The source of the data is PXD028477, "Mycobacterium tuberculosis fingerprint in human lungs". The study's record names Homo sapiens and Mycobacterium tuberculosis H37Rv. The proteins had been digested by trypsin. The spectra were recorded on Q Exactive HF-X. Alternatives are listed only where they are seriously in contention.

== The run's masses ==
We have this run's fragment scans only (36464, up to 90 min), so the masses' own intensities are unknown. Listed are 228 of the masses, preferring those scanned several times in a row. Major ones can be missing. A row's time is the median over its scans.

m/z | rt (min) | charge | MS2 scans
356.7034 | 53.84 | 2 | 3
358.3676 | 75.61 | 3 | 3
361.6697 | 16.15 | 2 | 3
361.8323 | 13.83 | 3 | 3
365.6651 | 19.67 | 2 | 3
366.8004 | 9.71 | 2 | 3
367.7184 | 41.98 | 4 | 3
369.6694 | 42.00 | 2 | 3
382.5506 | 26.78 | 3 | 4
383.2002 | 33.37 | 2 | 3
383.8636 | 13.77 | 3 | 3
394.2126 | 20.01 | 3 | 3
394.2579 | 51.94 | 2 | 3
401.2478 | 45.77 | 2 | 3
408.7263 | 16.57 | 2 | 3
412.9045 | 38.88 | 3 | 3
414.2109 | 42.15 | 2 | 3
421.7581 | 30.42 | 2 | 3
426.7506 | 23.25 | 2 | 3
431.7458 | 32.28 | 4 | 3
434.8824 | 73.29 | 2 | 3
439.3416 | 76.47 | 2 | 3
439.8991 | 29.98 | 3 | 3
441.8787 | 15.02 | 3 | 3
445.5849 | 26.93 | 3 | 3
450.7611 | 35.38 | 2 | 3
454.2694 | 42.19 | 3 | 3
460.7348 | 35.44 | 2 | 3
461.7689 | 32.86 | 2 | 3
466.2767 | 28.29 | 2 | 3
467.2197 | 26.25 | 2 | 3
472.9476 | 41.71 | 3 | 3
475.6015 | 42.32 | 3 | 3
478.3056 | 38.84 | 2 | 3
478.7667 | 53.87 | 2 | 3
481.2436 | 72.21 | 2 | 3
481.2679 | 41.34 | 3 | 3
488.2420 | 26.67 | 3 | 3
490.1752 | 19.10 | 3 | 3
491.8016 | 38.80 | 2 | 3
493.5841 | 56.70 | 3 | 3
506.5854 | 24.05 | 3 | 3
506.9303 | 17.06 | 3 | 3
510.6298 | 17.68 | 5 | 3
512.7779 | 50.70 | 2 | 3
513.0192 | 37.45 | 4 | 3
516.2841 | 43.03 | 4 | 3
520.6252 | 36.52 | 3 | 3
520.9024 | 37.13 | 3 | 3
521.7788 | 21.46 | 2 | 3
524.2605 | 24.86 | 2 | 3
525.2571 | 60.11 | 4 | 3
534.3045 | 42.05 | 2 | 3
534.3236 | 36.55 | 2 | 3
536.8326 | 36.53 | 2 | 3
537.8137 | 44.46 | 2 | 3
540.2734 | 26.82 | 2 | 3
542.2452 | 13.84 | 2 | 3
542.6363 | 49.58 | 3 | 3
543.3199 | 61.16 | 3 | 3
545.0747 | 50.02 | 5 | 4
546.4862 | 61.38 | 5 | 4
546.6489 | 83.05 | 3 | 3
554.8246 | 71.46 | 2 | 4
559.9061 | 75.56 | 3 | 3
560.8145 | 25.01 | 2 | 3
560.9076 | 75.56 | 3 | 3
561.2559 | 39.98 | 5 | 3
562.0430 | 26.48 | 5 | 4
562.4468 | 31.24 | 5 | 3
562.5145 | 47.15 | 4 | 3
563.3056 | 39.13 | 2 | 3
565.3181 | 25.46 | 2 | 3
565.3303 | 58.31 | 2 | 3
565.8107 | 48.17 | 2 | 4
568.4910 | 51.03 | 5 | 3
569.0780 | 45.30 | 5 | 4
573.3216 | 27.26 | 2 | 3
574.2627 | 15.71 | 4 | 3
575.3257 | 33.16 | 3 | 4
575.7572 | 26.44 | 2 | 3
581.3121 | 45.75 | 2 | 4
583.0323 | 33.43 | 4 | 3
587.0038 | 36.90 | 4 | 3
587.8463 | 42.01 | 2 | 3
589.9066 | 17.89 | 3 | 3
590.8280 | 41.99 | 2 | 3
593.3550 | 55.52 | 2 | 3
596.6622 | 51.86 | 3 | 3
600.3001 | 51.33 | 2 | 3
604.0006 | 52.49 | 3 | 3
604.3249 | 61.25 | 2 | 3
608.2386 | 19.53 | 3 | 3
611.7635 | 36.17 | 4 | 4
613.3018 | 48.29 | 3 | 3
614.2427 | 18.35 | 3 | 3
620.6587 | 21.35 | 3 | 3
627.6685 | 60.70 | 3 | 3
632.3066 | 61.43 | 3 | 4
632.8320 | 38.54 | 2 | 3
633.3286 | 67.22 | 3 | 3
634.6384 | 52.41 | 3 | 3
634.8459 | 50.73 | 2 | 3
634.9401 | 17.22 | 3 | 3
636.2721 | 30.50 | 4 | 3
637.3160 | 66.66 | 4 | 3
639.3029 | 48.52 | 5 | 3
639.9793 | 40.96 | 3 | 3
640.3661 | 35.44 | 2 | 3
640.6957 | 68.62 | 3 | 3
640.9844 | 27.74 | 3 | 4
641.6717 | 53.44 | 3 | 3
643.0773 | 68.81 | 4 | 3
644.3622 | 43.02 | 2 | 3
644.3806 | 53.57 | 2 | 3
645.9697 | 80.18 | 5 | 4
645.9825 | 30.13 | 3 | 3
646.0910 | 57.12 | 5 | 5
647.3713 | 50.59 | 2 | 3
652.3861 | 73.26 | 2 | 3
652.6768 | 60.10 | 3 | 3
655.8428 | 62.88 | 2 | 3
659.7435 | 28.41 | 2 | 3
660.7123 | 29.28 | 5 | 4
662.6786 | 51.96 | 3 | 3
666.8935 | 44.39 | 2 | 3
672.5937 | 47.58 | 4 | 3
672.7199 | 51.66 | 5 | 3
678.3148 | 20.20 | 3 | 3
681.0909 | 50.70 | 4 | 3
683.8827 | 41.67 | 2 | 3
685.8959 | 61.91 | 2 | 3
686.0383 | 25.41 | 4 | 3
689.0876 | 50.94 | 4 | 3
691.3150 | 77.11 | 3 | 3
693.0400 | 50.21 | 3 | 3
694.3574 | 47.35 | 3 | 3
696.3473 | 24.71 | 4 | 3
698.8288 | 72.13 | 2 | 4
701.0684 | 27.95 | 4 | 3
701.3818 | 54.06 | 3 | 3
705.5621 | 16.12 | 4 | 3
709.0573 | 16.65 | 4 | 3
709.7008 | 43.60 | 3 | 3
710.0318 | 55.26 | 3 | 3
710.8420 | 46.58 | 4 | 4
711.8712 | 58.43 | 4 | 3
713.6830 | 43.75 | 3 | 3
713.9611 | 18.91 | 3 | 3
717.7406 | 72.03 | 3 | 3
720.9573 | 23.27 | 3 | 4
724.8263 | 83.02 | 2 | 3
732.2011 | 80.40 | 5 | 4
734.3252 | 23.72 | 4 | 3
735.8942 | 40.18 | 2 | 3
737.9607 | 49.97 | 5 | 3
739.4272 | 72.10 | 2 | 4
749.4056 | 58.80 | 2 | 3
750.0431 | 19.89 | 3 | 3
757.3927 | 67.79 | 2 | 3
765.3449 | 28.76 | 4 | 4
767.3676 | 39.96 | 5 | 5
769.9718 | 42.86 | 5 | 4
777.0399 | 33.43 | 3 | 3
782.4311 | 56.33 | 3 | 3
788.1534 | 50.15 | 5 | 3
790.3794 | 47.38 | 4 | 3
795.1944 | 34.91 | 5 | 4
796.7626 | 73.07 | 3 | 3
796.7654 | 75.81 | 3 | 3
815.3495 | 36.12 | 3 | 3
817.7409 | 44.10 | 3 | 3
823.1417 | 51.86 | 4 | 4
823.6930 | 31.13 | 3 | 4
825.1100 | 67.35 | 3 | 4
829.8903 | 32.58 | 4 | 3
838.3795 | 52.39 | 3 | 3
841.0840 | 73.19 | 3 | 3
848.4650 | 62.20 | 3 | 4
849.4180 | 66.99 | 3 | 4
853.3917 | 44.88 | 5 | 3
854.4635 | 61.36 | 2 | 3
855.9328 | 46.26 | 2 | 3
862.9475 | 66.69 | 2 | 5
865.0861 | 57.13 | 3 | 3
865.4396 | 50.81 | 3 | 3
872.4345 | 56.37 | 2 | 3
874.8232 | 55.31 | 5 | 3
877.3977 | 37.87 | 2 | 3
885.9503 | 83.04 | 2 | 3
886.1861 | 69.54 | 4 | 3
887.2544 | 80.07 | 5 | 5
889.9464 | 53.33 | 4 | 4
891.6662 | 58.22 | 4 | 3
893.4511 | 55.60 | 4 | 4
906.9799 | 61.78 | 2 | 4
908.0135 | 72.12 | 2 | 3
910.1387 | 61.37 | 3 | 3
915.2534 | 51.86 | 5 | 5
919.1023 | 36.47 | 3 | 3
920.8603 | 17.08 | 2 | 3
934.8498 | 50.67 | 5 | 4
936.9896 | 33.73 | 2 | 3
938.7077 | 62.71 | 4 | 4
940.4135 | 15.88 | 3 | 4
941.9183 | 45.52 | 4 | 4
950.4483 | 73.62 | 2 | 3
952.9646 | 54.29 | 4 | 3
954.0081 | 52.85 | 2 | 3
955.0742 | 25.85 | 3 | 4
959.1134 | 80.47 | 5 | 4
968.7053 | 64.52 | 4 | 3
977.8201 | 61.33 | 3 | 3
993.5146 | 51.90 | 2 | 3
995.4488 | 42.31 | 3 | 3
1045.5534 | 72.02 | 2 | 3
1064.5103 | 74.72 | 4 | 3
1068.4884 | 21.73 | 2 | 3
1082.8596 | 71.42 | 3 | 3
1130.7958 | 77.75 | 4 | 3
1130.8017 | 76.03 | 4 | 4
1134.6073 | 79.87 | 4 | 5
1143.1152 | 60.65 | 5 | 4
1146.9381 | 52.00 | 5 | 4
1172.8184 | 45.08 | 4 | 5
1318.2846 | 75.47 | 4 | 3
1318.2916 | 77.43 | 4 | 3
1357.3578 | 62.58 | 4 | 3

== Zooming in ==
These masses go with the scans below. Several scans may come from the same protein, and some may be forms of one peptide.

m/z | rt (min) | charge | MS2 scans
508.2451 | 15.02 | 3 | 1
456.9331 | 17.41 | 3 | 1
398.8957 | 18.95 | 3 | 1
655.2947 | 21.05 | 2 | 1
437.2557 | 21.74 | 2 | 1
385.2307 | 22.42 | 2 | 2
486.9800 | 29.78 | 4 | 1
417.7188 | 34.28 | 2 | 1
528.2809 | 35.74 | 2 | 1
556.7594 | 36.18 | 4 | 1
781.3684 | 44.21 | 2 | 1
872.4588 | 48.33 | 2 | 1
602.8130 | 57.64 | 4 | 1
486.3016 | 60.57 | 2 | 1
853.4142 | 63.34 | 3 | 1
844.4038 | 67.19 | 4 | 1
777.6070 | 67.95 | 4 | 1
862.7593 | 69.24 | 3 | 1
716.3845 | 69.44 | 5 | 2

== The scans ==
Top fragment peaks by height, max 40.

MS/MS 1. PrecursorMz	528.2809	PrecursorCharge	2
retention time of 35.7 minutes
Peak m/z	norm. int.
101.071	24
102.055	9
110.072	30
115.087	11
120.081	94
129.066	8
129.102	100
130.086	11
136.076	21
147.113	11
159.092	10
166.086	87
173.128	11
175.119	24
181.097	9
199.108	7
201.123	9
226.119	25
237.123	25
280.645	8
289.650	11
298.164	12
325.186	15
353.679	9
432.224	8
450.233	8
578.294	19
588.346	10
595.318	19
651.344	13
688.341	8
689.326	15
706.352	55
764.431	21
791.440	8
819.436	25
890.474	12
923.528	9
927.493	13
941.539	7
Identified fragments:
mz,ion
101.071,imm Q
120.081,imm F
136.076,imm Y
166.086,y1
237.123,y2
280.645,b5-H2O++
289.650,b5++
353.679,b6++
432.224,b4-H2O
450.233,b4
578.294,b5
688.341,b6-H2O
689.326,b6-NH3
706.352,b6
791.440,a7
819.436,b7
890.474,b8
Sequences that fit:
- KGYTQQLAF - confident, 99%

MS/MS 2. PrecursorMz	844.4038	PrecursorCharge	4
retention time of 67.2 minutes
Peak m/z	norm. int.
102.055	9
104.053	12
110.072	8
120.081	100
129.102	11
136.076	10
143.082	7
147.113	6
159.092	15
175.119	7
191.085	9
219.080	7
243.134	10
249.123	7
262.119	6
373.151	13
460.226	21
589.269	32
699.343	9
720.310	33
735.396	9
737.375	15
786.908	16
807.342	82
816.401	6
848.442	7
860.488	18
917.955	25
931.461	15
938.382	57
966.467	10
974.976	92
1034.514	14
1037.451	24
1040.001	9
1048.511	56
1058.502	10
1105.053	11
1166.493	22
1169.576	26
Identified fragments:
mz,ion
102.055,imm E
104.053,imm M
110.072,imm H
120.081,imm F
136.076,imm Y
175.119,y1
191.085,int(MS-CO)
219.080,int(MS)
243.134,int(LE)
262.119,int(FN)
460.226,y4
589.269,y5
699.343,b18+++
720.310,y6
737.375,b13++
786.908,b14++
807.342,y7
848.442,b7
917.955,b16++
938.382,y8
966.467,b17-NH3++
974.976,b17++
1037.451,y9
1040.001,b18-NH3++
1048.511,b18++
1105.053,b19++
1166.493,y10
1169.576,b20++
Sequences that fit:
- GRFPLYNLGFGHNVDFNFLEVMSMENNGR - confident, 99%

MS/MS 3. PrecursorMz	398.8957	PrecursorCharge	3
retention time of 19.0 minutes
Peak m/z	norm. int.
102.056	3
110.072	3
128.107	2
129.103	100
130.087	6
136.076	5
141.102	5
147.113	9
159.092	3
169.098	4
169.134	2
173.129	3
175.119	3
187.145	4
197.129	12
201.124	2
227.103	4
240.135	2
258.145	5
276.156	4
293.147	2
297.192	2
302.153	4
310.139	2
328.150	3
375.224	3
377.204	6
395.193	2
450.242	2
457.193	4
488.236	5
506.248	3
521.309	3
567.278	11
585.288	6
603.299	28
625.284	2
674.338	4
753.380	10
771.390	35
Identified fragments:
mz,ion
102.056,imm E
129.103,y1-H2O
130.087,y1-NH3
141.102,int(PA-CO)
147.113,y1
169.098,int(PA)
169.134,int(T[Dehydrated]I-CO)
197.129,int(T[Dehydrated]I)
227.103,int(PE)
258.145,y2-H2O
276.156,y2
293.147,y5-H2O++
297.192,int(KPA)
302.153,y5++
310.139,int(PET-H2O)
328.150,int(PET)
377.204,y3
395.193,int(PAPE)
450.242,y8++
457.193,int(PETE)
488.236,y4-H2O
506.248,y4
585.288,y5-H2O
603.299,y5
625.284,int(PAPETE)
674.338,y6
753.380,y7-H2O
771.390,y7
Sequences that fit:
- VT[Dehydrated]IKPAPETEK - likely, 65%

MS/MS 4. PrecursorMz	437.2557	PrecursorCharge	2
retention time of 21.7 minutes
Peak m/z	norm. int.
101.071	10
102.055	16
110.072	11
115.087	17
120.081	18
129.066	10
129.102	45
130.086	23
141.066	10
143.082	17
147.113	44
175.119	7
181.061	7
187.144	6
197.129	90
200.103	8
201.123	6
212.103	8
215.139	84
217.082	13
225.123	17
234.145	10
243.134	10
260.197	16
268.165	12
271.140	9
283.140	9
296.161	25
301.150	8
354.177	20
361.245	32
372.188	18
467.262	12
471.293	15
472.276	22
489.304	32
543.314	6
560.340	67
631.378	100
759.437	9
Identified fragments:
mz,ion
101.071,imm Q
102.055,a1
115.087,int(AA-CO)
129.102,y1-H2O
130.086,y1-NH3
143.082,int(AA)
147.113,y1
200.103,int(AQ)
215.139,a2
225.123,b2-H2O
243.134,b2
260.197,y2
271.140,int(AAQ)
283.140,int(AQT-H2O)
296.161,b3-H2O
301.150,int(AQT)
361.245,y3
372.188,int(AAQT)
471.293,y4-H2O
472.276,y4-NH3
489.304,y4
543.314,y5-NH3
560.340,y5
631.378,y6
Sequences that fit:
- ELAAQTIK - confident, 99%

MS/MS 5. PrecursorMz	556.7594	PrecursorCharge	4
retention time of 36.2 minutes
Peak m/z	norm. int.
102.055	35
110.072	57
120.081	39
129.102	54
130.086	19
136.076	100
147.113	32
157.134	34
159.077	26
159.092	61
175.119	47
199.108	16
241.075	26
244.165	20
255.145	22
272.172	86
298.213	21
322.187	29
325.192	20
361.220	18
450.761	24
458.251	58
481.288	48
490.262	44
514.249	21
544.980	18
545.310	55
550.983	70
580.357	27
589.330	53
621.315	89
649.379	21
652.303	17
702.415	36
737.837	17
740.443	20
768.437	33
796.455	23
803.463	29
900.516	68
Identified fragments:
mz,ion
102.055,imm E
110.072,imm H
120.081,imm F
136.076,imm Y
157.134,a2
159.092,imm W
175.119,y1
241.075,int(HC)
255.145,y2-NH3
272.172,y2
322.187,b3
458.251,y3
514.249,b9++
621.315,y4
652.303,b11++
737.837,b13++
Sequences that fit:
- AIHCPRPHDFENGEYWPR - probable, 90%

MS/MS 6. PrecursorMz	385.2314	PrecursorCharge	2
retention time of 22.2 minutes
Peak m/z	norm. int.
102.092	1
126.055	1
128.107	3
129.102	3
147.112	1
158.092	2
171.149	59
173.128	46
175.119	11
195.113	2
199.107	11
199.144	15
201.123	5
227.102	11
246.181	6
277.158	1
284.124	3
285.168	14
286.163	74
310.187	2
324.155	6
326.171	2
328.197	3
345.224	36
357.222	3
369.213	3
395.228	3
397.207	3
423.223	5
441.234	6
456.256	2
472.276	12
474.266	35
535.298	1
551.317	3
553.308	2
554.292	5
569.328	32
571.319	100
Identified fragments:
mz,ion
158.092,y1-NH3
171.149,a2
175.119,y1
199.107,int(PE-CO)
199.144,b2
227.102,int(PE)
277.158,y5-H2O++
284.124,int(PEG)
286.163,y5++
326.171,int(VPE)
328.197,y3-NH3
345.224,y3
397.207,int(PEGI)
456.256,y4-H2O
474.266,y4
553.308,y5-H2O
554.292,y5-NH3
571.319,y5
Sequences that fit:
- VVPEGIR - likely, 80%

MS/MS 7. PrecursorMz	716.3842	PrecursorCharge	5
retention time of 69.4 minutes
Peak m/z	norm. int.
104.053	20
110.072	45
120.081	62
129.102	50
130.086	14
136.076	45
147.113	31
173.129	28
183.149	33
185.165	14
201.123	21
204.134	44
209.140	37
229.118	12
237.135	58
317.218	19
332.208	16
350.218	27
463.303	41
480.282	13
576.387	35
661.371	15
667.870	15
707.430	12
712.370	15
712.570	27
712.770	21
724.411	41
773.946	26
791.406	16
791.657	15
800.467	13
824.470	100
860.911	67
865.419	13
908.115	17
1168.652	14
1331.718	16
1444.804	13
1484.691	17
Identified fragments:
mz,ion
104.053,imm M
110.072,imm H
129.102,y1-H2O
130.086,y1-NH3
136.076,imm Y
147.113,y1
173.129,int(TV-CO)
201.123,int(TV)
204.134,y2
209.140,a2
229.118,int(ID)
237.135,b2
317.218,y3
332.208,b3-H2O
350.218,b3
463.303,b4
480.282,y4
576.387,b5
667.870,y11++
707.430,b6
724.411,y12++
773.946,y13++
824.470,y14++
860.911,b16++
Sequences that fit:
- HVIILMTDGLHNM[Oxidation]GGDPITVIDEIRDLLYIGK - probable, 90%

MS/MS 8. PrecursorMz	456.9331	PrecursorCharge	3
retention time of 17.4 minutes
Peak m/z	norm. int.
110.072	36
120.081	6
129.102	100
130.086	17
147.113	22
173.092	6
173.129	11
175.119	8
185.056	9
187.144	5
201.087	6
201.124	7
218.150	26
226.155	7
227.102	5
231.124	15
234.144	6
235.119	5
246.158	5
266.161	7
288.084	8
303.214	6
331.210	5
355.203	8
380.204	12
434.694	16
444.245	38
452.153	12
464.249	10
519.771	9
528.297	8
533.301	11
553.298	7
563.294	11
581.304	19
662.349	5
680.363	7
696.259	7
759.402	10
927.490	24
Identified fragments:
mz,ion
173.129,a2
175.119,y1
201.124,b2
303.214,y2
380.204,y6++
464.249,y8++
528.297,y9++
533.301,y4
662.349,y5
759.402,y6
927.490,y8
Sequences that fit:
- VTIKPAPETEKR - confident, 99%

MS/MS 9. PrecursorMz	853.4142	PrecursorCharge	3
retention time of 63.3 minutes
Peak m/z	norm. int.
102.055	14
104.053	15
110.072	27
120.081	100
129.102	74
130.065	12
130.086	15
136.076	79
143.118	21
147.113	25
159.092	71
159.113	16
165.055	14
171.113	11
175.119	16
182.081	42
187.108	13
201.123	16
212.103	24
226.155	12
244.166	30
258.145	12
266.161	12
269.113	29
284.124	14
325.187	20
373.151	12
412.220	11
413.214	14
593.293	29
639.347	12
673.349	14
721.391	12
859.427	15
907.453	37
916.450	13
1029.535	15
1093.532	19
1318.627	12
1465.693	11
Identified fragments:
mz,ion
102.055,imm E
104.053,imm M
110.072,imm H
120.081,imm F
136.076,imm Y
143.118,int(GL-CO)
159.092,imm W
171.113,int(GL)
182.081,y1
201.123,int(LS)
212.103,int(PN)
226.155,int(KP)
258.145,int(EK)
266.161,b2
269.113,y2
325.187,int(PNL)
373.151,int(WGE)
412.220,int(GEKP)
593.293,y5
673.349,b5
721.391,y6
859.427,b6
907.453,y8
916.450,b7
1029.535,b8
1093.532,y9
1318.627,b11
1465.693,b12
Sequences that fit:
- KHYLMWGLSSDFWGEKPNLSY - confident, 99%

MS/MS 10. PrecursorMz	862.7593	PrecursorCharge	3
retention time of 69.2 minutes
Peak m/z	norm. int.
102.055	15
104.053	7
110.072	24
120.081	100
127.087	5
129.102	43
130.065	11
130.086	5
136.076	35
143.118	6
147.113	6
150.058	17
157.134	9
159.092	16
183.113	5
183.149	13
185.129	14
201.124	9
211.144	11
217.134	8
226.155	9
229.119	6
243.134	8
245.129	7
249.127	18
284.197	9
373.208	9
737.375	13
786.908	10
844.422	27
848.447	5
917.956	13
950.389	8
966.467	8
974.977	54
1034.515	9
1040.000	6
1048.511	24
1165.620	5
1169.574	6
Compared with scan 2, this peptide measures about 788.33 Da lighter. Recurring here: that scan's b7, b13++, b14++, b16++, b17++, b18++ and b20++. Moved by the same mass: scan 2's y9 to 249.127 (y2 here).
Identified fragments:
mz,ion
102.055,imm E
104.053,imm M
110.072,imm H
120.081,imm F
136.076,imm Y
150.058,y1
183.149,int(PL-CO)
201.124,int(EV-CO)
211.144,int(PL)
217.134,int(FP-CO)
229.119,int(EV)
243.134,int(LE)
245.129,int(FP)
249.127,y2
737.375,b13++
786.908,b14++
844.422,b15++
848.447,b7
917.956,b16++
966.467,b17-NH3++
974.977,b17++
1040.000,b18-NH3++
1048.511,b18++
1165.620,b10
1169.574,b20++
Sequences that fit:
- GRFPLYNLGFGHNVDFNFLEVM - probable, 90%

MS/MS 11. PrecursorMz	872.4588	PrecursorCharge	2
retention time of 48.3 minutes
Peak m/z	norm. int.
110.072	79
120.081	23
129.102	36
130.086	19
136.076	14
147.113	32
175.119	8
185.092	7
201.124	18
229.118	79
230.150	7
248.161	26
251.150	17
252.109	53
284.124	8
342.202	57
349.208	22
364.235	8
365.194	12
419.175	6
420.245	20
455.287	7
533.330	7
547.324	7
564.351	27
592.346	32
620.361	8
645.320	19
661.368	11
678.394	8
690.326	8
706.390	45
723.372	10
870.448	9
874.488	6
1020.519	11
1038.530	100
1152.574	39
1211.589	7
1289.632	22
Identified fragments:
mz,ion
110.072,imm H
120.081,imm F
129.102,y1-H2O
130.086,y1-NH3
147.113,y1
201.124,a2
229.118,b2
230.150,y2-H2O
248.161,y2
251.150,int(LH)
252.109,int(HN)
342.202,b3
349.208,y3
364.235,int(LLH)
365.194,int(LHN)
419.175,int(PAFC)
420.245,y4
455.287,b4
533.330,y5
564.351,a5
592.346,b5
620.361,y6
645.320,y12++
678.394,a6
706.390,b6
723.372,y7
870.448,y8
1020.519,y10-H2O
1038.530,y10
1152.574,y11
1211.589,b11
1289.632,y12
Sequences that fit:
- VELLHNPAFCSLATTK - confident, 99%

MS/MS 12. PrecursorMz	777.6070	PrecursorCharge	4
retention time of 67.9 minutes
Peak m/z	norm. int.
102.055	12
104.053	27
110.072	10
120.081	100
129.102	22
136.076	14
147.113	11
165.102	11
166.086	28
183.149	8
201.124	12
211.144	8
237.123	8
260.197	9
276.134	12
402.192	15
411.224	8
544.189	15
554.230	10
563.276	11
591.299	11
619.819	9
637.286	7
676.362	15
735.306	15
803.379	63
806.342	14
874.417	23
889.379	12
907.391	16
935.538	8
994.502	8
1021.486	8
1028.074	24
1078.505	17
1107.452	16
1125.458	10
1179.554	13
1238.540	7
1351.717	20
Identified fragments:
mz,ion
104.053,imm M
120.081,imm F
129.102,y1-H2O
136.076,imm Y
147.113,y1
201.124,int(SI)
260.197,y2
276.134,int(GFA)
402.192,y7++
544.189,int(PDTDD)
554.230,b10-H2O++
591.299,y5
735.306,b6
803.379,y7
806.342,b7
874.417,y8
889.379,b8-H2O
907.391,b8
1021.486,y9
1078.505,y10
1107.452,b10-H2O
1125.458,b10
1179.554,y11
1238.540,b11
Sequences that fit:
- YRGDQDATMSILDISMMTGFAPDTDDLK - probable, 90%

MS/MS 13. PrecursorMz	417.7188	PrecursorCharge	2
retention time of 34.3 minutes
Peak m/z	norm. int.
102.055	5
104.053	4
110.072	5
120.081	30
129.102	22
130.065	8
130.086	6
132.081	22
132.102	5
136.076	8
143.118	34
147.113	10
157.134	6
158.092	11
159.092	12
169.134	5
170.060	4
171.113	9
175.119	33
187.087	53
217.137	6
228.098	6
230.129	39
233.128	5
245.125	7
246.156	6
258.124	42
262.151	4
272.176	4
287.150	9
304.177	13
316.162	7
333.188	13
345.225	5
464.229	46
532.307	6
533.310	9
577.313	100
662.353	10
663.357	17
Identified fragments:
mz,ion
104.053,imm M
158.092,y1-NH3
159.092,imm W
175.119,y1
230.129,a2
245.125,y2-NH3
258.124,b2
262.151,y2
316.162,y3-NH3
333.188,y3
464.229,y4
577.313,y5
Sequences that fit:
- AWLMASR - confident, 99%

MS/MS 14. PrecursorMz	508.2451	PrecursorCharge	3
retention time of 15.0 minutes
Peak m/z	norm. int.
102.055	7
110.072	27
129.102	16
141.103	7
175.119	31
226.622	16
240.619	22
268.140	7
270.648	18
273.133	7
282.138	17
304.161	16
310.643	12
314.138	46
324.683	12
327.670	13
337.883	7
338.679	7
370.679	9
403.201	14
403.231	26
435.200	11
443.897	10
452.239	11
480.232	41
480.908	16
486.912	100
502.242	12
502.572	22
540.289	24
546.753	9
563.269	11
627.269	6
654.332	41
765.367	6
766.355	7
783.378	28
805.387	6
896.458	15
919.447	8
Identified fragments:
mz,ion
102.055,a1
110.072,imm H
175.119,y1
240.619,b4++
268.140,b2-H2O
270.648,y4++
304.161,y2
314.138,b5++
327.670,y5++
370.679,b6++
403.231,y3
435.200,b7++
452.239,a4
480.232,b4
486.912,p-CH4SO+++
502.242,p-H2O+++
502.572,p-NH3+++
540.289,y4
563.269,b5-CH4SO
627.269,b5
654.332,y5
765.367,y6-H2O
766.355,y6-NH3
783.378,y6
896.458,y7
Sequences that fit:
- ERGHM[Oxidation]LENHVER - confident, 99%

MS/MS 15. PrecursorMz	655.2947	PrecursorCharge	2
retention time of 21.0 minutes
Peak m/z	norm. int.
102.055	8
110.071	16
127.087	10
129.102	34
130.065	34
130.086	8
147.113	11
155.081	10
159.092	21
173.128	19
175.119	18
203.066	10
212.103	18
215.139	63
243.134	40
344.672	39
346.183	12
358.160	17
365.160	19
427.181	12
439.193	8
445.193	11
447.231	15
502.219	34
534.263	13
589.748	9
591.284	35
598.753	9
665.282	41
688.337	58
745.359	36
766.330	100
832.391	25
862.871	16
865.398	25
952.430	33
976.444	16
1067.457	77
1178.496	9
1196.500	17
Identified fragments:
mz,ion
102.055,imm E
110.071,imm H
175.119,y1
203.066,int(DS)
215.139,a2
243.134,b2
358.160,b3
365.160,y3
427.181,b4-H2O
445.193,b4
502.219,y4
589.748,y10-H2O++
598.753,y10++
665.282,y5
766.330,y6
865.398,y7
952.430,y8
1067.457,y9
1178.496,y10-H2O
1196.500,y10
Sequences that fit:
- LEDSVTYHCSR - confident, 99%

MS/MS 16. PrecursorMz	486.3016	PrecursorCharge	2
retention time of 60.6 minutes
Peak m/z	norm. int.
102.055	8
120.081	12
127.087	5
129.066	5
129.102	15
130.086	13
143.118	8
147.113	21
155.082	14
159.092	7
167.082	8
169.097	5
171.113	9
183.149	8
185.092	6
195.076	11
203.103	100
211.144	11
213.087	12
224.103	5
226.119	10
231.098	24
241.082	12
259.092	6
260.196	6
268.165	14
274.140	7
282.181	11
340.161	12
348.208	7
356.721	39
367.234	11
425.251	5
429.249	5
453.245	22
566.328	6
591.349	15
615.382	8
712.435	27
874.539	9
Identified fragments:
mz,ion
120.081,imm F
127.087,a2
129.102,y1-H2O
130.086,y1-NH3
147.113,y1
155.082,b2
268.165,b3
591.349,y5
874.539,y8
Sequences that fit:
- PGLLPSLFK - confident, 99%

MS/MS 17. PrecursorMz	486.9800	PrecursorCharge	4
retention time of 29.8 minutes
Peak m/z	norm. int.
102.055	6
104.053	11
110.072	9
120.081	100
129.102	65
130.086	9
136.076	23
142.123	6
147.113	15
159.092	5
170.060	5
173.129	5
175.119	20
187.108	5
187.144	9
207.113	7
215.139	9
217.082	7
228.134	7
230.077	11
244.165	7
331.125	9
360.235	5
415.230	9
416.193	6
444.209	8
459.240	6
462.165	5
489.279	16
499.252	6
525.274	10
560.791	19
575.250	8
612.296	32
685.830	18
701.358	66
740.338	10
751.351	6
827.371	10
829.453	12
Identified fragments:
mz,ion
102.055,imm E
104.053,imm M
120.081,imm F
136.076,imm Y
175.119,y1
187.144,a2
215.139,b2
217.082,int(TD)
230.077,int(DN)
331.125,int(TDN)
360.235,y3
415.230,y7++
444.209,b4
462.165,int(TDNM)
489.279,y4
525.274,y9++
560.791,y10++
575.250,b5
612.296,y11++
685.830,y12++
701.358,y6
751.351,y13++
829.453,y7
Sequences that fit:
- ITDNMFCAGYKPDEGKR - confident, 99%

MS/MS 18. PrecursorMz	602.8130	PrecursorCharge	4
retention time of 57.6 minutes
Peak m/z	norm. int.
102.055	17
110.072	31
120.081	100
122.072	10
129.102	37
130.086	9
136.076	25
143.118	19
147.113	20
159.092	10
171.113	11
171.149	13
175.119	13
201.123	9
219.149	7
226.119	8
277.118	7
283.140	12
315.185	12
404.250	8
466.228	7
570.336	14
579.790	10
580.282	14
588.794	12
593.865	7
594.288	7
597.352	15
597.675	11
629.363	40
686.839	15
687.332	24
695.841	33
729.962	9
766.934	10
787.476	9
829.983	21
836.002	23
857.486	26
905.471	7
Identified fragments:
mz,ion
102.055,imm E
110.072,imm H
120.081,imm F
129.102,y1-H2O
130.086,y1-NH3
143.118,int(GI-CO)
147.113,y1
171.113,int(GI)
201.123,int(IS)
226.119,int(PQ)
277.118,int(FE)
283.140,int(PQG)
315.185,y6++
404.250,y4
466.228,b7-NH3++
579.790,b9-H2O++
580.282,b9-NH3++
588.794,b9++
629.363,y6
686.839,b11-H2O++
687.332,b11-NH3++
695.841,b11++
905.471,y8
Sequences that fit:
- QLVH[Carbamidomethyl]HFEIDVDIFEPQGISK - unlikely, 15%
- QLVHH[Carbamidomethyl]FEIDVDIFEPQGISK - unlikely, 15%
These differ only in where the modification sits.

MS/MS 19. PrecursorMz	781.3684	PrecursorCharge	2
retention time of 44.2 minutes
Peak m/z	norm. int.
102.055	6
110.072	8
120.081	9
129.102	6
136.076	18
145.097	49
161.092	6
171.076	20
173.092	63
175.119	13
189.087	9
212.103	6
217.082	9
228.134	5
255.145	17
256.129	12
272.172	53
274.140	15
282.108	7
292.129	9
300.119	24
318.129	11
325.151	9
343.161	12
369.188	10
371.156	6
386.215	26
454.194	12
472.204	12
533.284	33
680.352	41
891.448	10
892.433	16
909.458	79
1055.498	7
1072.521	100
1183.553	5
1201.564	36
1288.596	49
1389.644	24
Identified fragments:
mz,ion
102.055,imm E
120.081,imm F
136.076,imm Y
145.097,a2
161.092,int(TS-CO)
171.076,int(TS-H2O)
173.092,b2
175.119,y1
189.087,int(TS)
212.103,int(NP)
217.082,int(SE)
255.145,y2-NH3
256.129,b3-H2O
272.172,y2
274.140,b3
292.129,int(YQ)
300.119,int(TSE-H2O)
318.129,int(TSE)
343.161,b4-H2O
369.188,y3-NH3
386.215,y3
472.204,b5-H2O
533.284,y4
680.352,y5
891.448,y7-H2O
892.433,y7-NH3
909.458,y7
1055.498,y8-NH3
1072.521,y8
1183.553,y9-H2O
1201.564,y9
1288.596,y10
1389.644,y11
Sequences that fit:
- TATSEYQTFFNPR - confident, 99%

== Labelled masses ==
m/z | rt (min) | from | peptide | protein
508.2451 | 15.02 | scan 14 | ERGHM[Oxidation]LENHVER | ITIH1
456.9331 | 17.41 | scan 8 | VTIKPAPETEKR | C3
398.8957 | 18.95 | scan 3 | VT[Dehydrated]IKPAPETEK (uncertain) | C3, if the peptide is right
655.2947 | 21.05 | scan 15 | LEDSVTYHCSR | CFB
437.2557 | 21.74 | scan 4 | ELAAQTIK | ITIH1
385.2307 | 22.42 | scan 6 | VVPEGIR (uncertain) | C3, if the peptide is right
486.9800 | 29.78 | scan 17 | ITDNMFCAGYKPDEGKR | F2
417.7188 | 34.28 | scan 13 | AWLMASR | SERPINA10
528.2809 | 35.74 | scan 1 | KGYTQQLAF | C3
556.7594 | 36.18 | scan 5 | AIHCPRPHDFENGEYWPR | CFB
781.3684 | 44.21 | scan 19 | TATSEYQTFFNPR | F2
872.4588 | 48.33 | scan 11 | VELLHNPAFCSLATTK | C3
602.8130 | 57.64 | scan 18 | QLVH[Carbamidomethyl]HFEIDVDIFEPQGISK (only a guess) | ITIH1, if the peptide is right
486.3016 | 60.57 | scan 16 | PGLLPSLFK | SERPINA10
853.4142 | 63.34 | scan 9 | KHYLMWGLSSDFWGEKPNLSY | C3
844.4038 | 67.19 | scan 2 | GRFPLYNLGFGHNVDFNFLEVMSMENNGR | ITIH1
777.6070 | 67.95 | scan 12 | YRGDQDATMSILDISMMTGFAPDTDDLK | C3
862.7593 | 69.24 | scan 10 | GRFPLYNLGFGHNVDFNFLEVM | ITIH1
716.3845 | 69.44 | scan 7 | HVIILMTDGLHNM[Oxidation]GGDPITVIDEIRDLLYIGK | CFB

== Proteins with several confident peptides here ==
- Scans 1, 8, 9, 11 and 12: 5 peptides of Complement C3 (C3, P01024). These scans cover residues 864-879, 1051-1059, 1365-1376, 1392-1419 and 1600-1620 of its 1663 residues. Scans 3 and 6 may belong here too.
- Scans 2, 4, 10 and 14: 4 peptides of Inter-alpha-trypsin inhibitor heavy chain H1 (ITIH1, P19827). These scans cover residues 215-222, 426-454 and 553-564 of its 911 residues. Scan 18 may belong here too.
- Scans 5, 7 and 15: 3 peptides of Complement factor B (CFB, P00751). These scans cover residues 100-117, 183-193 and 382-413 of its 764 residues.
- Scans 13 and 16: 2 peptides of Protein Z-dependent protease inhibitor (SERPINA10, Q9UK55). These scans cover residues 66-72 and 138-146 of its 444 residues.
- Scans 17 and 19: 2 peptides of Prothrombin (F2, P00734). These scans cover residues 315-327 and 544-560 of its 622 residues.